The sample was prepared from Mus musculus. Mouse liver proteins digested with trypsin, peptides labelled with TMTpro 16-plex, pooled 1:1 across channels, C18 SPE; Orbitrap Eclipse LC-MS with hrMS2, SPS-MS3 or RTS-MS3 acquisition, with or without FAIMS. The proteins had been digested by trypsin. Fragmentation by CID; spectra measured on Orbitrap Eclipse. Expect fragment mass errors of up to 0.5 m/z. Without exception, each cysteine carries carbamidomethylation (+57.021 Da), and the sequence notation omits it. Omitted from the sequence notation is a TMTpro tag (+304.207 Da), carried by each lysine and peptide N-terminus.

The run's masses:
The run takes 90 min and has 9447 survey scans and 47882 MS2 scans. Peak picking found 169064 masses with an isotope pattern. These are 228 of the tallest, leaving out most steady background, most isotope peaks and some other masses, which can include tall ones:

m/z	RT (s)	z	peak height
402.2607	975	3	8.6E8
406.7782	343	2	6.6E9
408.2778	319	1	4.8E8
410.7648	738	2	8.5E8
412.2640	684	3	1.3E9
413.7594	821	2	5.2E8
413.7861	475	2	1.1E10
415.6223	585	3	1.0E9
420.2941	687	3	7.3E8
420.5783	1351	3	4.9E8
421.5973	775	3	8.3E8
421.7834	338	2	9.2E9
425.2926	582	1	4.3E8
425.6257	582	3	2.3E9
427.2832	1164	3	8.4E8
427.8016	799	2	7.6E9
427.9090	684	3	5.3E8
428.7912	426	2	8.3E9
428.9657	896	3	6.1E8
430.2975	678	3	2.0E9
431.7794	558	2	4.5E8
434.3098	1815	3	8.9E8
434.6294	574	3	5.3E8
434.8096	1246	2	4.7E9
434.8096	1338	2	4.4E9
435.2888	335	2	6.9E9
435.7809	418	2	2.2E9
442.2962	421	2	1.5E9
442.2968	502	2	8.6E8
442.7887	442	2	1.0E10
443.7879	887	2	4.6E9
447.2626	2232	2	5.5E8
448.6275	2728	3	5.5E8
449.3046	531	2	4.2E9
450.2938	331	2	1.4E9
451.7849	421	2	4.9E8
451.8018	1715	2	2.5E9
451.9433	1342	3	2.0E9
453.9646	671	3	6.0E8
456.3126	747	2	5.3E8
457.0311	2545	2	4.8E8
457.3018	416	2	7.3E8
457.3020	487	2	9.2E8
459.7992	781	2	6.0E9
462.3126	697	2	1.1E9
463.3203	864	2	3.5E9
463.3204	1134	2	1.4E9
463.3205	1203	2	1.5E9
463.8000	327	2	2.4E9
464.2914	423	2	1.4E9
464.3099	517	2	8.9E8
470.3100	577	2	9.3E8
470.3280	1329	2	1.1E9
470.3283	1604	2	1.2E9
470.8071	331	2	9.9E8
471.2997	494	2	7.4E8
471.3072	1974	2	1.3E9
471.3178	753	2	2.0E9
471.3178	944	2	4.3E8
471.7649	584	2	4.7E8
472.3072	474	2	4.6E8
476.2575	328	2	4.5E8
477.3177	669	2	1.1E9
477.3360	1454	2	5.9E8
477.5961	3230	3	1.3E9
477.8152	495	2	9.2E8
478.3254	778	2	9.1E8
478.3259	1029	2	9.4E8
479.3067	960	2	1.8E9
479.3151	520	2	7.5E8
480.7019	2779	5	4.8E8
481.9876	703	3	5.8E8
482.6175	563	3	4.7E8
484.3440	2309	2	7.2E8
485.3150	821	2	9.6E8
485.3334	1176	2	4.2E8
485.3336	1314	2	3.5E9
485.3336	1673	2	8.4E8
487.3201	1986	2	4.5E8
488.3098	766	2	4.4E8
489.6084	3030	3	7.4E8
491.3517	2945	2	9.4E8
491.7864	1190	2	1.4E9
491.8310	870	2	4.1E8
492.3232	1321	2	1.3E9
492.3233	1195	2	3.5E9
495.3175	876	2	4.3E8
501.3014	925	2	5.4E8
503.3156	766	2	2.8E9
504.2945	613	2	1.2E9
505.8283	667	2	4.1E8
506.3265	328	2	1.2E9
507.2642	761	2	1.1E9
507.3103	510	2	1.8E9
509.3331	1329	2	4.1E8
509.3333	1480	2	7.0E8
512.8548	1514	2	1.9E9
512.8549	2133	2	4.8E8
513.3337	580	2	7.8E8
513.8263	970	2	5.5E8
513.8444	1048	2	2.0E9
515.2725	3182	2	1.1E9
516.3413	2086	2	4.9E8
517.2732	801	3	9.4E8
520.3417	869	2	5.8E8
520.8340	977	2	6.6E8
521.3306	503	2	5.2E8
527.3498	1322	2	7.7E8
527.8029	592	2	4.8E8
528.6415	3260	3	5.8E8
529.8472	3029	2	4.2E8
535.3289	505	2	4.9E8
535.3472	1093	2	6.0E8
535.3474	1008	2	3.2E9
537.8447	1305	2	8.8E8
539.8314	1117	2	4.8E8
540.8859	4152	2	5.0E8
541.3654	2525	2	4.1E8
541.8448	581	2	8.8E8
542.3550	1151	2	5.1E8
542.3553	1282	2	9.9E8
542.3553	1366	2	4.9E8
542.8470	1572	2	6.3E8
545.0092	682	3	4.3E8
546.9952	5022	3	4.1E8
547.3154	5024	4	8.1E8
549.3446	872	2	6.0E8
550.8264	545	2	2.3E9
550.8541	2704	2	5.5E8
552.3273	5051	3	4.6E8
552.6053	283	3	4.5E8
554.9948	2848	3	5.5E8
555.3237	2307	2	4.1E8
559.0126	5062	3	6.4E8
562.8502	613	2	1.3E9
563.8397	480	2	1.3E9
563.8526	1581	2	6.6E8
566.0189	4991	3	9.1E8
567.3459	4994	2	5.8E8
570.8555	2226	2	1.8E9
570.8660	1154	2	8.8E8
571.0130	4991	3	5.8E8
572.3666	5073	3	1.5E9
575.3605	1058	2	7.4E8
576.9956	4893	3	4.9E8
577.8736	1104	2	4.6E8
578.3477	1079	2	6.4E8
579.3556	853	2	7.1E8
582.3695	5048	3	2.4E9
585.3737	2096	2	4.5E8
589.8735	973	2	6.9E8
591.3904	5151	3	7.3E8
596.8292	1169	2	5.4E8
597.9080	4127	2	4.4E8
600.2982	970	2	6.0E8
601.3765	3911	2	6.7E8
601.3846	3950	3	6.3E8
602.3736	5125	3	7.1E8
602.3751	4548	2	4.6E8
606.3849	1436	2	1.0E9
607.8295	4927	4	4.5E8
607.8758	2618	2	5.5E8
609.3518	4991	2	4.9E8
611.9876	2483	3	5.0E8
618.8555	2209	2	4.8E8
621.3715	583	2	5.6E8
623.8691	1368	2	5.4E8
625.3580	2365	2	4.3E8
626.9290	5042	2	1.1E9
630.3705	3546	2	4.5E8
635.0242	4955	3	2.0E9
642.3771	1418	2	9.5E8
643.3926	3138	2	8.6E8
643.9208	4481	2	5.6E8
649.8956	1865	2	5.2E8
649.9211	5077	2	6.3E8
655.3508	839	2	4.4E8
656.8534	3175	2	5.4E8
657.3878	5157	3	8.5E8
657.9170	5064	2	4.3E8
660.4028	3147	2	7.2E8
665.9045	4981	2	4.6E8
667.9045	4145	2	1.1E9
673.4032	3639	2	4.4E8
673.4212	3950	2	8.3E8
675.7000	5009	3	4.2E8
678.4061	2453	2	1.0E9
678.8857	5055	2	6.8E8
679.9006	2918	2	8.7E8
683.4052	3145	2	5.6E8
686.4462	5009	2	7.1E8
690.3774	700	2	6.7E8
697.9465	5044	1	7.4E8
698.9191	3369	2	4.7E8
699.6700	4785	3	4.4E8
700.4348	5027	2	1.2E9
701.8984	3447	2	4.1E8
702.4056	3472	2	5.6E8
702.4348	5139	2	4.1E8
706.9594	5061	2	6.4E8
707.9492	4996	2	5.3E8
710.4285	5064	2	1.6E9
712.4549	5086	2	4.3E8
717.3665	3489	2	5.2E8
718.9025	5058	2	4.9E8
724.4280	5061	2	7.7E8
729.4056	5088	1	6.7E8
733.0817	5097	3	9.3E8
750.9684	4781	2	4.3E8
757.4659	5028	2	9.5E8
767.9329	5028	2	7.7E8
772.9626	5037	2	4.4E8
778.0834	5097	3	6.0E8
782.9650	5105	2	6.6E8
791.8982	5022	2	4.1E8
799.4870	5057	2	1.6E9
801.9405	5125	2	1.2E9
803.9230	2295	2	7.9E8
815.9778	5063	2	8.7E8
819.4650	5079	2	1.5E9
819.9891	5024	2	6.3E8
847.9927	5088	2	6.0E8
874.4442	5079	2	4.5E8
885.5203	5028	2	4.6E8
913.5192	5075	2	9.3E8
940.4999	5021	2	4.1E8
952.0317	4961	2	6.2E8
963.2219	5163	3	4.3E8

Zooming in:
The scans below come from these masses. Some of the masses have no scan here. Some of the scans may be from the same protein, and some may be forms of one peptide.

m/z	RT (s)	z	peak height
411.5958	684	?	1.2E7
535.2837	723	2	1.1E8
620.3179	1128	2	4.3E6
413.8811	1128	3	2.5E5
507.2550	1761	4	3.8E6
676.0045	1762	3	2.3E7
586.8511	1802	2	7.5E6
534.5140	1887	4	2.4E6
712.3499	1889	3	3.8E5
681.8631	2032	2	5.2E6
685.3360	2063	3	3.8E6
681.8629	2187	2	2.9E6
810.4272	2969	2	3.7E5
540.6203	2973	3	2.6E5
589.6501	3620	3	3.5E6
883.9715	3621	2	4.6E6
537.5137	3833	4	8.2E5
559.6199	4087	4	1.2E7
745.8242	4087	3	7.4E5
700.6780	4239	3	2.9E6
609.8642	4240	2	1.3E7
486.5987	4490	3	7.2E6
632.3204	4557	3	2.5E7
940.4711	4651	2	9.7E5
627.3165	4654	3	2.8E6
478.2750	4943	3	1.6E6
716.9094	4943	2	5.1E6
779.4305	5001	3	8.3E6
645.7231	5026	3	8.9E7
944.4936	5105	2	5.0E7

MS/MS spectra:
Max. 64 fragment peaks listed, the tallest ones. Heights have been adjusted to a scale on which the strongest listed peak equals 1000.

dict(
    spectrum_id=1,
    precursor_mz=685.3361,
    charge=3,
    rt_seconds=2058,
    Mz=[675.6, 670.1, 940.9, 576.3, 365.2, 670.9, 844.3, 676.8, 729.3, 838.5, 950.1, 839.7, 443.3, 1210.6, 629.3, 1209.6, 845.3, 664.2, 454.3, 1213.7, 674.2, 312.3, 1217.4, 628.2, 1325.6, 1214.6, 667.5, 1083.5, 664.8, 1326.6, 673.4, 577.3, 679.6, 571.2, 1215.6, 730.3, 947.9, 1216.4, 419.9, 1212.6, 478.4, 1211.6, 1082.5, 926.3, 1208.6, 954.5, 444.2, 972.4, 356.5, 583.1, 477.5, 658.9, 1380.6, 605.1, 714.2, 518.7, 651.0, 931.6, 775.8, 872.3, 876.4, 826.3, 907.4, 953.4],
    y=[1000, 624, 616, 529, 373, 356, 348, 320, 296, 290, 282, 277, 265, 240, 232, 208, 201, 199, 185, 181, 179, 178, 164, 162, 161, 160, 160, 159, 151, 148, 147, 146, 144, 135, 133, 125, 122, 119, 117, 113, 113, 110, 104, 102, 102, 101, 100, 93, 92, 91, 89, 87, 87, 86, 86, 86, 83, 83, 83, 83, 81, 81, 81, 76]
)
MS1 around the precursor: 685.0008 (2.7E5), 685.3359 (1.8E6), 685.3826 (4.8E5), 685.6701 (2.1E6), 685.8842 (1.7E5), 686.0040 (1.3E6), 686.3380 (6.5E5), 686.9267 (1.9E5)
Match: TVAVYS[+27.9949]EQDTGQMHR
Chance of being right: 90%
Explained peaks: 312.3 = y2 | 365.2 = y6(2+) | 443.3 = y3 | 444.2 = y3 iso1 | 571.2 = y4 | 576.3 = b3 | 577.3 = b3 iso1 | 628.2 = y5 | 729.3 = y6 | 730.3 = y6 iso1 | 775.8 = y13(2+) | 826.3 = y7-18 | 838.5 = b5 | 844.3 = y7 | 845.3 = y7 iso1 | 931.6 = b14-18(2+) | 940.9 = b14(2+) | 953.4 = b6 | 972.4 = y8 | 1082.5 = b7 | 1210.6 = b8 | 1211.6 = b8 iso1 | 1325.6 = b9 | 1326.6 = b9 iso1

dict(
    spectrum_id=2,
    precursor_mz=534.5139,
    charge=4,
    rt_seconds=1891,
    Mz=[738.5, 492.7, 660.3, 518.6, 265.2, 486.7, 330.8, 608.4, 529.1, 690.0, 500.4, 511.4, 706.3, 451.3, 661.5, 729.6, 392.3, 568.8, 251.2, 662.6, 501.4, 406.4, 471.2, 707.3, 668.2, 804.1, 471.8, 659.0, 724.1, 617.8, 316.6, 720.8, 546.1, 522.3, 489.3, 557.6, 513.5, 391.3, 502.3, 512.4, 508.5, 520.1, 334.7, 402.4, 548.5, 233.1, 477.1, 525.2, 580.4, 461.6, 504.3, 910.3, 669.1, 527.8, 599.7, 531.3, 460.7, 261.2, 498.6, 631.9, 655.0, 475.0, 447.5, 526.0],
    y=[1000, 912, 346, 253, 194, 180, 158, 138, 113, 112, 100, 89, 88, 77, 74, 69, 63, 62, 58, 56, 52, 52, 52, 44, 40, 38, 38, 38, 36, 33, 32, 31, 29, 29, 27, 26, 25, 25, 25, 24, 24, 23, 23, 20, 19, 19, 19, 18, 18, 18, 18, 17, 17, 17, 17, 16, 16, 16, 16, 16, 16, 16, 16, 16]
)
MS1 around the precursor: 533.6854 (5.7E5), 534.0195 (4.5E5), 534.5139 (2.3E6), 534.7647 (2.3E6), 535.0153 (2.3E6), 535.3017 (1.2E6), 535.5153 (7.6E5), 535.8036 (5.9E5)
Match: SHMPYTDAM[+15.9949]IHEVQR
Chance of being right: 99%
Explained peaks: 265.2 = b2(2+) | 330.8 = b3(2+) | 392.3 = b1 | 486.7 = y12-18(3+) | 492.7 = y12(3+) | 500.4 = y8(2+) | 511.4 = b6(2+) | 529.1 = b2 | 557.6 = y9(2+) | 568.8 = b7(2+) | 608.4 = y10(2+) | 660.3 = b3 | 661.5 = b3 iso1 | 668.2 = y5 | 669.1 = y5 iso1 | 690.0 = y11(2+) | 738.5 = y12(2+) | 804.1 = y13(2+)

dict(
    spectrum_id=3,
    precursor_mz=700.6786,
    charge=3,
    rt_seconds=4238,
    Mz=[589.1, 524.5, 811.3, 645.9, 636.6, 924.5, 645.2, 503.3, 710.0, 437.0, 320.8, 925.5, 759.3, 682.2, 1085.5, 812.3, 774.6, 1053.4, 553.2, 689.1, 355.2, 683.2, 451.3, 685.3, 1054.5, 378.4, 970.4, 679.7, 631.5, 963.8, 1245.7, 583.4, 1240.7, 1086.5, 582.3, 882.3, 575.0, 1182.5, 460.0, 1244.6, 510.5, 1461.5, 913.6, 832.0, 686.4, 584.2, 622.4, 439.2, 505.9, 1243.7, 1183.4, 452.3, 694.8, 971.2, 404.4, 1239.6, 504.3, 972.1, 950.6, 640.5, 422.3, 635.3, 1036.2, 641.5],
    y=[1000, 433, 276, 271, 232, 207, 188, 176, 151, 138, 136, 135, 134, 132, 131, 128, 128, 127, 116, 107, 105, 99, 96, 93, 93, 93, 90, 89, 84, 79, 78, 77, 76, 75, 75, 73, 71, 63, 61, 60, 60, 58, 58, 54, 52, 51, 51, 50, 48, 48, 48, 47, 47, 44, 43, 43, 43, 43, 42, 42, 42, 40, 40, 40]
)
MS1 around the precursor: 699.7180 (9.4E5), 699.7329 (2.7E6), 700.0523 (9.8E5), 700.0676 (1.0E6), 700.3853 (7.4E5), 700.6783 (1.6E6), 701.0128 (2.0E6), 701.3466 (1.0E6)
Match: VVHS[+27.9949]YEELEENYTR
Chance of being right: 90%
Explained peaks: 320.8 = b3(2+) | 378.4 = b4(2+) | 439.2 = y3 | 460.0 = b5(2+) | 503.3 = b2 | 504.3 = b2 iso1 | 524.5 = b6(2+) | 553.2 = y4 | 589.1 = b7(2+) | 622.4 = b3-18 | 636.6 = b8-18(2+) | 640.5 = b3 | 645.2 = b8(2+) | 682.2 = y5 | 710.0 = b9(2+) | 774.6 = b10(2+) | 811.3 = y6 | 812.3 = y6 iso1 | 924.5 = y7 | 925.5 = y7 iso1 | 1053.4 = y8 | 1054.5 = y8 iso1 | 1182.5 = y9 | 1183.4 = y9 iso1

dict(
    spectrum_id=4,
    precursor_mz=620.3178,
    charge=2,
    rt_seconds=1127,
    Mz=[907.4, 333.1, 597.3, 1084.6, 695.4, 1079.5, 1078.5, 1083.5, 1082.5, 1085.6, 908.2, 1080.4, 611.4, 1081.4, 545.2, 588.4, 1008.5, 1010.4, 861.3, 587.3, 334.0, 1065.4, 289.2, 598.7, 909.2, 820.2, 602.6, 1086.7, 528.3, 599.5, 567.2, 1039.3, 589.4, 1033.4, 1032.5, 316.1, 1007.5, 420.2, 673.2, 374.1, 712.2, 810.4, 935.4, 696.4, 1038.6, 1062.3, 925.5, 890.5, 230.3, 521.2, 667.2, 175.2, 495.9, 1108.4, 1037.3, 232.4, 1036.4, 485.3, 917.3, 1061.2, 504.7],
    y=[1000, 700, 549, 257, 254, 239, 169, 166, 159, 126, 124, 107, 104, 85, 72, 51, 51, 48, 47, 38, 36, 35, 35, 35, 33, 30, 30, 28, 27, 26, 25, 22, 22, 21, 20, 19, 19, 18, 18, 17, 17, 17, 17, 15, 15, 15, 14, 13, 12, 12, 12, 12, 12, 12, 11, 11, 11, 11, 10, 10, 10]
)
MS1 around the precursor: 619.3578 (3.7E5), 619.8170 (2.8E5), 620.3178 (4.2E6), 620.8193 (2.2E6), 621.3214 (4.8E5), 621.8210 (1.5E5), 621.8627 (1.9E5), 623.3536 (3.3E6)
Match: S[+27.9949]FQPDTGR
Chance of being right: 90%
Explained peaks: 333.1 = y3 | 528.3 = y5-17 | 545.2 = y5 | 567.2 = b2 | 611.4 = prec-18(2+) | 695.4 = b3 | 696.4 = b3 iso1 | 820.2 = y7 | 907.4 = b5 | 908.2 = b5 iso1 | 1008.5 = b6 | 1065.4 = b7

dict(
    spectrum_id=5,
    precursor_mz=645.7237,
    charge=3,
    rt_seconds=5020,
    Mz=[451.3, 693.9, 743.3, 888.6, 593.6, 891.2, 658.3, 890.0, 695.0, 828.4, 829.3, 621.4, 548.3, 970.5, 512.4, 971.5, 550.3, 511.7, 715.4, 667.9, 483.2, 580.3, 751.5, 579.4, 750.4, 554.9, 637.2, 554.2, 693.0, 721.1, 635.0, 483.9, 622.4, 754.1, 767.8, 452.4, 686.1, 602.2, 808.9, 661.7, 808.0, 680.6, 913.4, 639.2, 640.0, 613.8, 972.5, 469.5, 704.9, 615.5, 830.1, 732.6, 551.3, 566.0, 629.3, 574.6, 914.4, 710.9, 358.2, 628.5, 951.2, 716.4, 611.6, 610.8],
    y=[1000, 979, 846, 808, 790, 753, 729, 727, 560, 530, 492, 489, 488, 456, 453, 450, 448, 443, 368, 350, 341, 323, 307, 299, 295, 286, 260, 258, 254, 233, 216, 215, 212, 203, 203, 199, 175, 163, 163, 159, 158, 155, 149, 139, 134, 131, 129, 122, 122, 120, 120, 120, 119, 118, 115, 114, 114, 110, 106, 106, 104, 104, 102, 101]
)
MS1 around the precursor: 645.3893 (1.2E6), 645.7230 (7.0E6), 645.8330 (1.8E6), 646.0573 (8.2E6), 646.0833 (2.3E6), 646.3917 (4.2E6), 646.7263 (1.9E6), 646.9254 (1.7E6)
Match: PTVILHGYEAVK
Chance of being right: 99%
Explained peaks: 451.3 = y1 | 452.4 = y1 iso1 | 483.2 = b6(2+) | 511.7 = b7(2+) | 550.3 = y2 | 551.3 = y2 iso1 | 554.2 = y7(2+) | 593.6 = b8(2+) | 610.8 = y8(2+) | 621.4 = y3 | 622.4 = y3 iso1 | 693.9 = b10(2+) | 715.4 = b4 | 716.4 = b4 iso1 | 743.3 = b11(2+) | 750.4 = y4 | 828.4 = b5 | 913.4 = y5 | 970.5 = y6

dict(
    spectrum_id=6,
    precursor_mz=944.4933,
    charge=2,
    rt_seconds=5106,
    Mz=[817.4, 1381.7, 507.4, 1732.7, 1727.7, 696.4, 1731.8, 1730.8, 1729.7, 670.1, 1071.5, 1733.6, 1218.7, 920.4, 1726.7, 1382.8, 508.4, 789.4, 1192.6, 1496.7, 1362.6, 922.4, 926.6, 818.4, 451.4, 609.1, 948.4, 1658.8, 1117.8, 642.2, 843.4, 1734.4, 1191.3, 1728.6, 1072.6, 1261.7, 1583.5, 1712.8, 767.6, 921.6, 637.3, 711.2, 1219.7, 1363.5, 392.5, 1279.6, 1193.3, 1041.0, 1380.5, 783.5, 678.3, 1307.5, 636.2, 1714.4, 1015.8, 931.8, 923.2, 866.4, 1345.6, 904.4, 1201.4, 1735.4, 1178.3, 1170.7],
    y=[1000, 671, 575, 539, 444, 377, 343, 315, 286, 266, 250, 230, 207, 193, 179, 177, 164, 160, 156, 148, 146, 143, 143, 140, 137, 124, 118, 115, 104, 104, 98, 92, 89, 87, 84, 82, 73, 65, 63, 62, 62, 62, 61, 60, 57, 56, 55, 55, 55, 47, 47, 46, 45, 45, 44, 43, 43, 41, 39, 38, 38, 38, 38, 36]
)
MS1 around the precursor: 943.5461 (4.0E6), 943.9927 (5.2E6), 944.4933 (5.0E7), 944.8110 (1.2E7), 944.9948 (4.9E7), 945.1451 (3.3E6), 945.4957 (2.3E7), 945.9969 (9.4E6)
Match: SDYFMPFSTGK
Chance of being right: 99%
Explained peaks: 451.4 = y1 | 507.4 = b2 | 642.2 = a3 | 670.1 = b3 | 678.3 = y4-18 | 696.4 = y4 | 789.4 = a4 | 817.4 = b4 | 818.4 = b4 iso1 | 843.4 = y5 | 920.4 = a5 | 948.4 = b5 | 1071.5 = y7 | 1072.6 = y7 iso1 | 1192.6 = b7 | 1218.7 = y8 | 1219.7 = y8 iso1 | 1261.7 = b8-18 | 1279.6 = b8 | 1362.6 = b9-18 | 1363.5 = b9-18 iso1 | 1380.5 = b9 | 1381.7 = y9 | 1382.8 = y9 iso1 | 1496.7 = y10

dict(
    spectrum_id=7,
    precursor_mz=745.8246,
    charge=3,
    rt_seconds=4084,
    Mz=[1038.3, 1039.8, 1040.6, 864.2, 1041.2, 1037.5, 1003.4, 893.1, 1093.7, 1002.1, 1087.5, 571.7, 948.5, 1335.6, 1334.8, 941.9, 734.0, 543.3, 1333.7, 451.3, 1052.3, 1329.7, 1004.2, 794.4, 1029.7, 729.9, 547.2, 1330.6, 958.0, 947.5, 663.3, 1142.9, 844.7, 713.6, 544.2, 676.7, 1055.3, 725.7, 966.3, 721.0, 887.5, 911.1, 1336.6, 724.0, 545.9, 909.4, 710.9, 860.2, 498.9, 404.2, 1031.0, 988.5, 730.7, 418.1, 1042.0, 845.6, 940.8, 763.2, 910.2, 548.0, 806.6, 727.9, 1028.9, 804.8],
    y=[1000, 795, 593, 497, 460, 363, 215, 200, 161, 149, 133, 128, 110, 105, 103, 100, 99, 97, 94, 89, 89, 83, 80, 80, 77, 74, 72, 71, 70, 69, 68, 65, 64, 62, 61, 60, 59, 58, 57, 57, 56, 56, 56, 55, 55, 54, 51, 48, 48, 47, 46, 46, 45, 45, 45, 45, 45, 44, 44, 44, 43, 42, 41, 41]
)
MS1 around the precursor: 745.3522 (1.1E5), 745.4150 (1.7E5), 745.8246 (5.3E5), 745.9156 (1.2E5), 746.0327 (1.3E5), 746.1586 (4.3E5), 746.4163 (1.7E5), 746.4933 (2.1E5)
Match: LEYKPIKK
Chance of being right: 90%
Explained peaks: 451.3 = y1 | 498.9 = y3(2+) | 571.7 = b4(2+) | 893.1 = b7(2+) | 1093.7 = y4 | 1142.9 = b4 | 1334.8 = b6-18

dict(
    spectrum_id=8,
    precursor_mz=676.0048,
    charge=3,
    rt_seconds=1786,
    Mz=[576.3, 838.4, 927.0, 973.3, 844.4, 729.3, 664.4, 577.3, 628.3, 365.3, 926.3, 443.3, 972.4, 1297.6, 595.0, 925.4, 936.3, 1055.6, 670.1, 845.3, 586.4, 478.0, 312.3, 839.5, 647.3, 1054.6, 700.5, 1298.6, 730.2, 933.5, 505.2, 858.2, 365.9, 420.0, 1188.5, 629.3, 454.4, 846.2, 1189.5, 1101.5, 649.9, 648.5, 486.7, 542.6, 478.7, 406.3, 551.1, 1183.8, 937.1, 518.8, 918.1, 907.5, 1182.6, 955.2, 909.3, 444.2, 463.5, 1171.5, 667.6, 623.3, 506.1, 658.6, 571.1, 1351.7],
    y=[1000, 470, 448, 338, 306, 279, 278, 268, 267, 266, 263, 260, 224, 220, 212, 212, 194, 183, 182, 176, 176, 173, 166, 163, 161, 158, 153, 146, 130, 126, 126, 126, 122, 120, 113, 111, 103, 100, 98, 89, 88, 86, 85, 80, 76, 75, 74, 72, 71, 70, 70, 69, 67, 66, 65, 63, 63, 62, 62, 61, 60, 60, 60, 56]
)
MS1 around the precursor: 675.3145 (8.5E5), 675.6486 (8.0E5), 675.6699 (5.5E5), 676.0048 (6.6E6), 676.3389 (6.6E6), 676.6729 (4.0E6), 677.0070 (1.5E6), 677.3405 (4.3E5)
Compared with scan 1, this peptide measures about 27.99 Da lighter. Shared peaks include that scan's y2, y3, y4, y5, y6, y6(2+), y7 and y8. Moved by the same mass: that scan's b6 to 925.4, b7 to 1054.6, b8 to 1182.6, b9 to 1297.6.
Match: TVAVYSEQDTGQMHR
Chance of being right: 99%
Explained peaks: 312.3 = y2 | 365.3 = y6(2+) | 406.3 = b1 | 443.3 = y3 | 444.2 = y3 iso1 | 486.7 = y8(2+) | 505.2 = b2 | 518.8 = b7-18(2+) | 551.1 = y9(2+) | 571.1 = y4 | 576.3 = b3 | 577.3 = b3 iso1 | 595.0 = y10(2+) | 628.3 = y5 | 629.3 = y5 iso1 | 670.1 = prec-18(3+) | 729.3 = y6 | 730.2 = y6 iso1 | 838.4 = b5 | 839.5 = b5 iso1 | 844.4 = y7 | 845.3 = y7 iso1 | 858.2 = b13(2+) | 907.5 = b6-18 | 925.4 = b6 | 926.3 = b14(2+) | 972.4 = y8 | 1054.6 = b7 | 1101.5 = y9 | 1171.5 = y10-17 | 1182.6 = b8 | 1188.5 = y10 | 1189.5 = y10 iso1 | 1297.6 = b9 | 1298.6 = b9 iso1 | 1351.7 = y11

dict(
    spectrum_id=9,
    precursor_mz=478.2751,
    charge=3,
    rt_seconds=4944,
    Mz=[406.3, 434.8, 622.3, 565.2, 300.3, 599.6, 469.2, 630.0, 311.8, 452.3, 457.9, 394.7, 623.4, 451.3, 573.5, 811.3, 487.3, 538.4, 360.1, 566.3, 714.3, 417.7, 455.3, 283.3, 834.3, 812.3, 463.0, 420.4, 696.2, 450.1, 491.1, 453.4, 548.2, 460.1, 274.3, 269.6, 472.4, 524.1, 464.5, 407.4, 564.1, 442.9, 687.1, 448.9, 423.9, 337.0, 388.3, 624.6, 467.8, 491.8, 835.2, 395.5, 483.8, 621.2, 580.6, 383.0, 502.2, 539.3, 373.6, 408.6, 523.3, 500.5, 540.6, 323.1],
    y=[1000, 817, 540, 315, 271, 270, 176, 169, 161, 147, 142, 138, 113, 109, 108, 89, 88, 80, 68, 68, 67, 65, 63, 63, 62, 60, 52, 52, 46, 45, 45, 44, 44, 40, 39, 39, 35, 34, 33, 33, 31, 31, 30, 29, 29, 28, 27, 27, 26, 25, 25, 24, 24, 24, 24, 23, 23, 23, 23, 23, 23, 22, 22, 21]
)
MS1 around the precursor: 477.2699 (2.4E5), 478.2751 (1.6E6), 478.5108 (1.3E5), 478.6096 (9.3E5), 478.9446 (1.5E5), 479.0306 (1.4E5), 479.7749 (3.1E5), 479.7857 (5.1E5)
Match: FIGPS[+27.9949]PEVVR
Chance of being right: 90%
Explained peaks: 300.3 = y5(2+) | 311.8 = b3(2+) | 406.3 = y7(2+) | 434.8 = y8(2+) | 452.3 = b1 | 453.4 = b1 iso1 | 502.2 = y4 | 565.2 = b2 | 566.3 = b2 iso1 | 622.3 = b3 | 623.4 = b3 iso1 | 630.0 = b9(2+) | 714.3 = y6 | 811.3 = y7 | 812.3 = y7 iso1

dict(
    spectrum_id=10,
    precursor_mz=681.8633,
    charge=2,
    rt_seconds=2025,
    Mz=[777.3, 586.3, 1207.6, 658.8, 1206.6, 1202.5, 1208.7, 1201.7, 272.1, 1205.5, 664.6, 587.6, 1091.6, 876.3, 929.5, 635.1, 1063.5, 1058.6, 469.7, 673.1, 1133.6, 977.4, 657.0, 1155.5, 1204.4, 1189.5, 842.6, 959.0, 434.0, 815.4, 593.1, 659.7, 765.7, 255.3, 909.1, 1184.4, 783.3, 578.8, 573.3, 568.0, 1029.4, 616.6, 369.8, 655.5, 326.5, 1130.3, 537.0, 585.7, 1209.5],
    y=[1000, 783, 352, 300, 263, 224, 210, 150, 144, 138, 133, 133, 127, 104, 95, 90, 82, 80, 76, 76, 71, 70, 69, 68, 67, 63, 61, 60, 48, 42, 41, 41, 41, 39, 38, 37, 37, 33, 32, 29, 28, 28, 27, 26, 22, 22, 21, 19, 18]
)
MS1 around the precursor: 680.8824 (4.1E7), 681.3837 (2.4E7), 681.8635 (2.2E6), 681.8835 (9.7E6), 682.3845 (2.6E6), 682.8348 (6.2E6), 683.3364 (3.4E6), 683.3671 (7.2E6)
Match: ES[+27.9949]LDVTNPR
Chance of being right: 55%
Next best: something else - 45%
Explained peaks: 272.1 = y2 | 586.3 = y5 | 777.3 = b4 | 876.3 = b5 | 929.5 = y8 | 977.4 = b6 | 1063.5 = a7 | 1091.6 = b7

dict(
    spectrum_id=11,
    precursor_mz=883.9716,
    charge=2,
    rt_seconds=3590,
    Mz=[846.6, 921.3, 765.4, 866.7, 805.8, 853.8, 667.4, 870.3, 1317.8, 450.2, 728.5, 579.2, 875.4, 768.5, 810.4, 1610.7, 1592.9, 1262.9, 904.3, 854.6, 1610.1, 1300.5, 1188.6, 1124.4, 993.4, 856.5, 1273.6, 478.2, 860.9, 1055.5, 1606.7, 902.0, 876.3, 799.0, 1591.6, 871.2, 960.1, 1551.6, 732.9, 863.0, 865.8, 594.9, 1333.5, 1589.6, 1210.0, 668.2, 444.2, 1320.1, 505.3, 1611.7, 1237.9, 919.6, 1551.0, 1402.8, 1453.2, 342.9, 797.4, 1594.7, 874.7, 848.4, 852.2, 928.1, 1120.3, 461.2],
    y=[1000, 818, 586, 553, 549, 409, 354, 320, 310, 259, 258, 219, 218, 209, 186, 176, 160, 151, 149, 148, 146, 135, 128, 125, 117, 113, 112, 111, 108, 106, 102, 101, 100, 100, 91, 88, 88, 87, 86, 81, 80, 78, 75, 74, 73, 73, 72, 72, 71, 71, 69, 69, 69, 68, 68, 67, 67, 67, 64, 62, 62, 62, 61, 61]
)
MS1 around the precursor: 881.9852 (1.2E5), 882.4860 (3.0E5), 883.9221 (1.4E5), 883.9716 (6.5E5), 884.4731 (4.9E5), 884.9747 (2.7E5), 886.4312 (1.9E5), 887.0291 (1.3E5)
Match: EALIDRGEEFAGR
Chance of being right: 99%
Explained peaks: 450.2 = y4 | 461.2 = y8(2+) | 505.3 = b2 | 579.2 = y5 | 594.9 = b8(2+) | 667.4 = y12(2+) | 732.9 = b10(2+) | 765.4 = y7 | 768.5 = b11(2+) | 846.6 = b5 | 921.3 = y8 | 1188.6 = b8 | 1317.8 = b9 | 1592.9 = b12

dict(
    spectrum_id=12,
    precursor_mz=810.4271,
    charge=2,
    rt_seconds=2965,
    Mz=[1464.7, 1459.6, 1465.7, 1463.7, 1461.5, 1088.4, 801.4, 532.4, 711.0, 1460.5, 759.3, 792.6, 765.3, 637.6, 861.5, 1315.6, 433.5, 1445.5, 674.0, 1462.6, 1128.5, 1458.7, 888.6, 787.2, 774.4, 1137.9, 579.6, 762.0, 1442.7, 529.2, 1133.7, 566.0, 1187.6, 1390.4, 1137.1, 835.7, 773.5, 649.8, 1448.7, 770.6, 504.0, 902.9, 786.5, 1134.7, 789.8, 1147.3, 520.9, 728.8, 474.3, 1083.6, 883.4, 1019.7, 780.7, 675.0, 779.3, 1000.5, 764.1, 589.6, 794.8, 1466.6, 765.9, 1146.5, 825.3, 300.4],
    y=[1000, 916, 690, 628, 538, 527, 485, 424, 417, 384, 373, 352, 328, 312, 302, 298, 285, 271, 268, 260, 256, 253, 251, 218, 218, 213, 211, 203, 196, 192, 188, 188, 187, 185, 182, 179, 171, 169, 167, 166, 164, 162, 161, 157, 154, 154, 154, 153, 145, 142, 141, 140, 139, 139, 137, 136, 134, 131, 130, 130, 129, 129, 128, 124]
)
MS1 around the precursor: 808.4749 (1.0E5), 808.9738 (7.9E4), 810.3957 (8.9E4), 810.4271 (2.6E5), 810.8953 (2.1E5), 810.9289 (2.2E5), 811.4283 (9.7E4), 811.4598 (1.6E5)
Match: QVAEEWVNQGR
Chance of being right: 99%
Explained peaks: 433.5 = b1 | 474.3 = y4 | 532.4 = b2 | 759.3 = y6 | 801.4 = prec-18(2+) | 861.5 = b5 | 888.6 = y7 | 1000.5 = y8-17 | 1088.4 = y9 | 1146.5 = b7 | 1187.6 = y10

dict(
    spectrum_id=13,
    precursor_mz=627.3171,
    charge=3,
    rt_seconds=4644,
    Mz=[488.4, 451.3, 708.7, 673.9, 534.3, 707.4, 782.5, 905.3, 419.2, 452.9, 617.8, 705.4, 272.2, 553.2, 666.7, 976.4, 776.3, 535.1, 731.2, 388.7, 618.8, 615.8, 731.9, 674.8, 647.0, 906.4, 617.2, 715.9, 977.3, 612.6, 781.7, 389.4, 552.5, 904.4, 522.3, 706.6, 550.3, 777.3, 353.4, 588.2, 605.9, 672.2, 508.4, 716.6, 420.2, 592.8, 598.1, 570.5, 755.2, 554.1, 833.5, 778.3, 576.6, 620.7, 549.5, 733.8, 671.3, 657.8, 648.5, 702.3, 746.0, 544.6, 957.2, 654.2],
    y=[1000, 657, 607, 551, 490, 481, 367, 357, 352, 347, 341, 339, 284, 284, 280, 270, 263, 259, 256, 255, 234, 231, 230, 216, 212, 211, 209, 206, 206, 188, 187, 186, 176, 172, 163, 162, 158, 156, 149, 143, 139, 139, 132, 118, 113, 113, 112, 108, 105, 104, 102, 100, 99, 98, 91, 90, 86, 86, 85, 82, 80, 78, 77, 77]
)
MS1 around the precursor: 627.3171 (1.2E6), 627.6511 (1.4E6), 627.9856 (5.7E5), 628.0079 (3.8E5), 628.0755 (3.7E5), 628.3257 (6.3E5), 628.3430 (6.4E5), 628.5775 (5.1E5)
Match: AEAEAQAEELS[+27.9949]FPR
Chance of being right: 90%
Explained peaks: 272.2 = y2 | 419.2 = y3 | 420.2 = y3 iso1 | 452.9 = y7(2+) or b6(2+) | 488.4 = b7(2+) | 534.3 = y4 | 553.2 = y9(2+) or b8(2+) | 588.2 = y10(2+) | 617.2 = b9(2+) | 673.9 = b10(2+) | 705.4 = b4 | 706.6 = b4 iso1 | 731.2 = b11(2+) | 776.3 = y6 or b5 | 904.4 = b6 | 905.3 = y7 | 906.4 = y7 iso1 | 976.4 = y8 | 977.3 = y8 iso1

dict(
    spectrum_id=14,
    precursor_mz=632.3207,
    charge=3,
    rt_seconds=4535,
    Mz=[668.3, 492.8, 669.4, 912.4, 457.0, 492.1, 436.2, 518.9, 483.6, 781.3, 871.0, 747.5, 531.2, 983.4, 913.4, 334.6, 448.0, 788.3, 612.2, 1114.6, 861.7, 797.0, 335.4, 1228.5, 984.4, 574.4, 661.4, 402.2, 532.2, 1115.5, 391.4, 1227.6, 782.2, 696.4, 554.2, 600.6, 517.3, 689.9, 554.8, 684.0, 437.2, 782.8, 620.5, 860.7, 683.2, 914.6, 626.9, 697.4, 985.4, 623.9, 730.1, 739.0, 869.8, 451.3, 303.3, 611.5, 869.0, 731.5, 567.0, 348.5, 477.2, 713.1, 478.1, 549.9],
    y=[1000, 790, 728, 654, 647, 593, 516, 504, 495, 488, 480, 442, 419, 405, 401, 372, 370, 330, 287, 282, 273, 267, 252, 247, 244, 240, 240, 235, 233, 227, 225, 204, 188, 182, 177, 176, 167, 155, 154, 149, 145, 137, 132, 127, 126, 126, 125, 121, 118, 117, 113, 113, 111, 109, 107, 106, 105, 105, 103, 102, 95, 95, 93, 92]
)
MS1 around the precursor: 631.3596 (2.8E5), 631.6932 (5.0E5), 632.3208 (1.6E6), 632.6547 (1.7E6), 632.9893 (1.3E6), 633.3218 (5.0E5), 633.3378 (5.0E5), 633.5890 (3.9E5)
Match: MPYTDAMIHEVQR
Chance of being right: 99%
Explained peaks: 303.3 = y2 | 334.6 = y5(2+) | 391.4 = y6(2+) | 402.2 = y3 | 436.2 = b1 | 437.2 = b1 iso1 | 457.0 = y7(2+) | 492.1 = y8(2+) or b6(2+) | 531.2 = y4 | 549.9 = y9(2+) | 600.6 = y10(2+) | 668.3 = y5 | 696.4 = b3 | 747.5 = b10(2+) | 781.3 = y6 | 782.2 = y6 iso1 | 797.0 = b11(2+) | 912.4 = y7 or b5 | 983.4 = y8 or b6 | 1114.6 = b7 | 1115.5 = b7 iso1 | 1227.6 = b8

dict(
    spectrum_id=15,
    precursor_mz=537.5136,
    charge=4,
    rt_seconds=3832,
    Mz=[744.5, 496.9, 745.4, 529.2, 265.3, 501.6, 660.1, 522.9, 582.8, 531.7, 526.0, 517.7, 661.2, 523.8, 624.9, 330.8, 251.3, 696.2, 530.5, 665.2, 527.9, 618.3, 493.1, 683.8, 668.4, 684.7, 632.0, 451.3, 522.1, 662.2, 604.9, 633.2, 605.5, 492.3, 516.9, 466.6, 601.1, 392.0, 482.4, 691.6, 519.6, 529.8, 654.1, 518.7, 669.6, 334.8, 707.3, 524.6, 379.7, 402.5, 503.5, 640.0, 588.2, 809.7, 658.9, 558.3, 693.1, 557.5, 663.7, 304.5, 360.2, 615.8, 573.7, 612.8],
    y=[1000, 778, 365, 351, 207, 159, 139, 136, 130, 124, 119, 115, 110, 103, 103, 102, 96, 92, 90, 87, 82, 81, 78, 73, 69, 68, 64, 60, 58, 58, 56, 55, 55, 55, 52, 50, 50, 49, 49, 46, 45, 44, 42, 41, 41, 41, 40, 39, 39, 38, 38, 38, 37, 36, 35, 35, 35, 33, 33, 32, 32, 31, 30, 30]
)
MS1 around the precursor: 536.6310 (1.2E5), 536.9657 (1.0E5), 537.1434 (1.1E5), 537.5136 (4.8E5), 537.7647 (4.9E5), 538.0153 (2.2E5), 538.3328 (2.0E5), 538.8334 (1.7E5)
Relative to scan 2, this peptide measures about 12.00 Da heavier. The peaks in common include that scan's b2, b2(2+), b3, b3(2+) and y5. Moved by the same mass, divided by the ion's charge: scan 2's y11(2+) to 696.2, y12(2+) to 744.5, y12(3+) to 496.9.
Match: SHMPYT[+27.9949]DAMIHEVQR
Chance of being right: 85%
Next best: something else - 15%
Explained peaks: 265.3 = b2(2+) | 330.8 = b3(2+) | 496.9 = y12(3+) | 529.2 = b2 | 582.8 = b7(2+) or b12(3+) | 618.3 = b8(2+) | 660.1 = b3 | 668.4 = y5 | 696.2 = y11(2+) | 744.5 = y12(2+)

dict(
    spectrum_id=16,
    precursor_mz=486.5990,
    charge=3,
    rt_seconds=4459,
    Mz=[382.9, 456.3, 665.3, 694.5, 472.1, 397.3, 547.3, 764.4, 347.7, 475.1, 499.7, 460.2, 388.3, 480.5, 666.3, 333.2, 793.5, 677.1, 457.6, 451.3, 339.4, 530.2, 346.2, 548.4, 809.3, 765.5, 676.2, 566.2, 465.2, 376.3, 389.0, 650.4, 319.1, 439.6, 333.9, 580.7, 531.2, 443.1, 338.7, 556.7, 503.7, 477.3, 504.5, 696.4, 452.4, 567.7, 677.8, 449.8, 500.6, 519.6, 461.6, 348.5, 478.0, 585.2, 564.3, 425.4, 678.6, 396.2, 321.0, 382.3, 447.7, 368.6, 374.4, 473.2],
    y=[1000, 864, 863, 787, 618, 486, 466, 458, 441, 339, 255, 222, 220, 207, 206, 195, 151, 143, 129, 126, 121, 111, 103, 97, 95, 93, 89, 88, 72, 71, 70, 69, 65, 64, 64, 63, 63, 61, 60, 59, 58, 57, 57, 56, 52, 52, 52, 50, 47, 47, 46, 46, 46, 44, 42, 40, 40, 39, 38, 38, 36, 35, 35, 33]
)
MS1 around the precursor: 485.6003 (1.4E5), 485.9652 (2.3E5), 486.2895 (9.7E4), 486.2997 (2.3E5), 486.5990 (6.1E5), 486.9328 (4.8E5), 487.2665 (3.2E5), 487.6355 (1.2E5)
Match: GFGVVFSNGNR
Chance of being right: 99%
Explained peaks: 346.2 = y3 | 347.7 = y6(2+) | 382.9 = b5(2+) | 388.3 = y7-18(2+) | 397.3 = y7(2+) | 456.3 = b6(2+) | 460.2 = y4 | 475.1 = y9(2+) | 499.7 = b7(2+) | 547.3 = y5 | 548.4 = y5 iso1 | 566.2 = b3 | 665.3 = b4 | 666.3 = b4 iso1 | 694.5 = y6 | 764.4 = b5 | 765.5 = b5 iso1 | 793.5 = y7

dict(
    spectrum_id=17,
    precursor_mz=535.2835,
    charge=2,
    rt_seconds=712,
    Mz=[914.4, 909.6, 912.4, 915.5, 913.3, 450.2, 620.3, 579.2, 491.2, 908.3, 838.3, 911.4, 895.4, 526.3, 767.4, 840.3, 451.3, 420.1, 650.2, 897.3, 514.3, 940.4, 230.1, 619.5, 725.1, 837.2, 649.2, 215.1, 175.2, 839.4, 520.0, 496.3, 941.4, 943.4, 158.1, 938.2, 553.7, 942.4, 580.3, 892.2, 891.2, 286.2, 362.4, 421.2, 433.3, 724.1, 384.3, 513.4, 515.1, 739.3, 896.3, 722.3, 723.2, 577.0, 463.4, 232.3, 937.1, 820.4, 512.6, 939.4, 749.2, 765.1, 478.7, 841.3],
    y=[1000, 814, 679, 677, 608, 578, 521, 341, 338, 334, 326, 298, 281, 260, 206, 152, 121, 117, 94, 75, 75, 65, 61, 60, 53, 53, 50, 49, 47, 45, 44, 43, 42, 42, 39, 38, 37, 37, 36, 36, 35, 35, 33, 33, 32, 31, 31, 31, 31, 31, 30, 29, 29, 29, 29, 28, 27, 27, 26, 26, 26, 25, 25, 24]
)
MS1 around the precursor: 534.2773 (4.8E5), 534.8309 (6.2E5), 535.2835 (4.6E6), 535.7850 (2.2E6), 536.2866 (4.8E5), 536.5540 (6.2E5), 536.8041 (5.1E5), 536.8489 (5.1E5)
Relative to scan 11, the neutral mass is about 697.38 Da lighter. Shared peaks include that scan's y4 and y5. Moved by the same mass: scan 11's b8 to 491.2 (b2 here), b9 to 620.3 (b3 here), b12 to 895.4 (b6 here).
Match: GEEFAGR
Chance of being right: 99%
Explained peaks: 158.1 = y1-17 | 175.2 = y1 | 215.1 = y2-17 | 450.2 = y4 | 451.3 = y4 iso1 | 491.2 = b2 | 526.3 = prec-18(2+) | 579.2 = y5 | 580.3 = y5 iso1 | 620.3 = b3 | 749.2 = b4-18 | 767.4 = b4 | 820.4 = b5-18 | 838.3 = b5 | 839.4 = b5 iso1 | 895.4 = b6 | 896.3 = b6 iso1

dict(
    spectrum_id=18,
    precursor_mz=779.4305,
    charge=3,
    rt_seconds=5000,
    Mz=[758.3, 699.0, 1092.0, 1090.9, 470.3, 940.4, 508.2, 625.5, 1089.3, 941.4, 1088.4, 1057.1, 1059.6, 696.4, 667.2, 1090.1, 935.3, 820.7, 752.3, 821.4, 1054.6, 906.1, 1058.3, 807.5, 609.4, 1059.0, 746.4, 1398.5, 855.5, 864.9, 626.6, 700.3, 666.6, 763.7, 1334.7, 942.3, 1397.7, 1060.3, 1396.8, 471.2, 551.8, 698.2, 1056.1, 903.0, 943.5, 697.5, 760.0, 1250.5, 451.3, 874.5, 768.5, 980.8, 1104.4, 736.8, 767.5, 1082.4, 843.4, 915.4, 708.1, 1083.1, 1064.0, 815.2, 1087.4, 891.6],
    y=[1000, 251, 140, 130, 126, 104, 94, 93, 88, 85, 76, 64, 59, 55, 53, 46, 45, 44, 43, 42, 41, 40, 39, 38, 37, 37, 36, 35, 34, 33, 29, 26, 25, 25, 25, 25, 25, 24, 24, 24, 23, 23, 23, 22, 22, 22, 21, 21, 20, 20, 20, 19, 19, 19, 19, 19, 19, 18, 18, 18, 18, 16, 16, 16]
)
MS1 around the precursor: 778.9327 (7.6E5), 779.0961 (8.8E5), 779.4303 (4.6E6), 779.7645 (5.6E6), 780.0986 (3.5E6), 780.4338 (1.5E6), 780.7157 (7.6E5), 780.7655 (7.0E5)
Compared with scan 6, the neutral mass is about 448.30 Da heavier. Shared peaks include that scan's y1 and y4. Shifted by that mass: that scan's b5 to 1396.8 (b6 here).
Match: KSDYFM[+15.9949]PFSTGK
Chance of being right: 99%
Explained peaks: 451.3 = y1 | 470.3 = b3(2+) | 508.2 = y2 | 551.8 = b4(2+) | 625.5 = b5(2+) | 696.4 = y4 | 697.5 = y4 iso1 | 699.0 = b6(2+) | 807.5 = b2-17 | 940.4 = y6 | 1087.4 = y7 | 1396.8 = b6 | 1397.7 = y9

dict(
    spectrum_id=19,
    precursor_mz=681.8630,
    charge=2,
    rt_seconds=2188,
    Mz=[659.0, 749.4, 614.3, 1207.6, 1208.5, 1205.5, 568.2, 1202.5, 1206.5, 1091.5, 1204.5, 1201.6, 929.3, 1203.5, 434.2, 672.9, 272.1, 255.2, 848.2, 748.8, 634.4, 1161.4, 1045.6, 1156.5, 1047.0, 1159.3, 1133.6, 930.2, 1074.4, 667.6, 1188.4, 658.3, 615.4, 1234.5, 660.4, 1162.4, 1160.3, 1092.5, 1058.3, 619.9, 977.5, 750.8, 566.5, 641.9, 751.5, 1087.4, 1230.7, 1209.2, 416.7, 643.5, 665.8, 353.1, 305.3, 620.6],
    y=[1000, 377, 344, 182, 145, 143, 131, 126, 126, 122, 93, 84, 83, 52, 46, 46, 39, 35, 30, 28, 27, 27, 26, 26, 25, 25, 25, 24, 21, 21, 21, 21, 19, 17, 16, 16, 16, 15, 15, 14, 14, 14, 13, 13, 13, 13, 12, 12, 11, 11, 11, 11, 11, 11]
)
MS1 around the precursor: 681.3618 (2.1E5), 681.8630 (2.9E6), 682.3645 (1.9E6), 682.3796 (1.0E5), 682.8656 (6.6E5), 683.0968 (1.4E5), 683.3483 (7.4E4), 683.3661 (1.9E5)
Match: ESLDVT[+27.9949]NPR
Chance of being right: 90%
Explained peaks: 255.2 = y2-17 | 272.1 = y2 | 434.2 = b1 | 614.3 = y5 | 615.4 = y5 iso1 | 634.4 = b3 | 672.9 = prec-18(2+) | 749.4 = b4 | 929.3 = y8 | 930.2 = y8 iso1 | 977.5 = b6 | 1074.4 = b7-17 | 1091.5 = b7 | 1092.5 = b7 iso1 | 1188.4 = b8

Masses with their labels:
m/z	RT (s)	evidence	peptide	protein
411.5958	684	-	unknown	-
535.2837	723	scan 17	GEEFAGR	Cyp2c29 (or a close relative)
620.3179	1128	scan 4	S[+27.9949]FQPDTGR	Pc
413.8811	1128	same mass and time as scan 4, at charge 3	S[+27.9949]FQPDTGR	Pc
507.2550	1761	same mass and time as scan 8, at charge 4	TVAVYSEQDTGQMHR	Pc
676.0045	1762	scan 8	TVAVYSEQDTGQMHR	Pc
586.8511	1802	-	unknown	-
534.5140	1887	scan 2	SHMPYTDAM[+15.9949]IHEVQR	Cyp2c29 (or a close relative)
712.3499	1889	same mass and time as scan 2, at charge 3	SHMPYTDAM[+15.9949]IHEVQR	Cyp2c29 (or a close relative)
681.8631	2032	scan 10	ES[+27.9949]LDVTNPR (uncertain)	Cyp2c29 (or a close relative), if the peptide is right
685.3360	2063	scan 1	TVAVYS[+27.9949]EQDTGQMHR	Pc
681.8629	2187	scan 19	ESLDVT[+27.9949]NPR	Cyp2c29 (or a close relative)
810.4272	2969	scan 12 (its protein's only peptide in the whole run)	QVAEEWVNQGR	Npl (rests on one peptide)
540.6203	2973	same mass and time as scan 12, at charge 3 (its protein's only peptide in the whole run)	QVAEEWVNQGR	Npl (rests on one peptide)
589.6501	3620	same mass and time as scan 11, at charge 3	EALIDRGEEFAGR	Cyp2c29
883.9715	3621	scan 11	EALIDRGEEFAGR	Cyp2c29
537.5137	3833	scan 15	SHMPYT[+27.9949]DAMIHEVQR	Cyp2c29 (or a close relative)
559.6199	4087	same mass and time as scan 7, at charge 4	LEYKPIKK	Pc
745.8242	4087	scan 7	LEYKPIKK	Pc
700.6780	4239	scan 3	VVHS[+27.9949]YEELEENYTR	Pc
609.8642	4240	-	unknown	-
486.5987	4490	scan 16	GFGVVFSNGNR	Cyp2c29
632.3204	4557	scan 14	MPYTDAMIHEVQR	Cyp2c29 (or a close relative)
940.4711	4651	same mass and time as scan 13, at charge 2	AEAEAQAEELS[+27.9949]FPR	Pc
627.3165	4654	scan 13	AEAEAQAEELS[+27.9949]FPR	Pc
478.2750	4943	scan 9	FIGPS[+27.9949]PEVVR	Pc
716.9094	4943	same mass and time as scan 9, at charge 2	FIGPS[+27.9949]PEVVR	Pc
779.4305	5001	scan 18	KSDYFM[+15.9949]PFSTGK	Cyp2c29 (or a close relative)
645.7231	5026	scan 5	PTVILHGYEAVK	Cyp2c29
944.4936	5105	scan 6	SDYFMPFSTGK	Cyp2c29 (or a close relative)

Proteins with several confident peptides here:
- Scans 1, 3, 4, 7, 8, 9 and 13: 6 peptides of Pyruvate carboxylase, mitochondrial (Pc, Q05920). These scans cover residues 32-39, 63-77, 138-147, 206-219, 386-393 and 929-942 of its 1178 residues.
- Scans 2, 5, 6, 11, 14, 15, 16, 17, 18 and 19: 9 peptides of Cytochrome P450 2C29 (Cyp2c29, Q64458). These scans cover residues 73-97, 109-119, 253-261, 343-357 and 421-432 of its 490 residues. 6 of the peptides could also come from a close relative. Scan 10 may belong here too.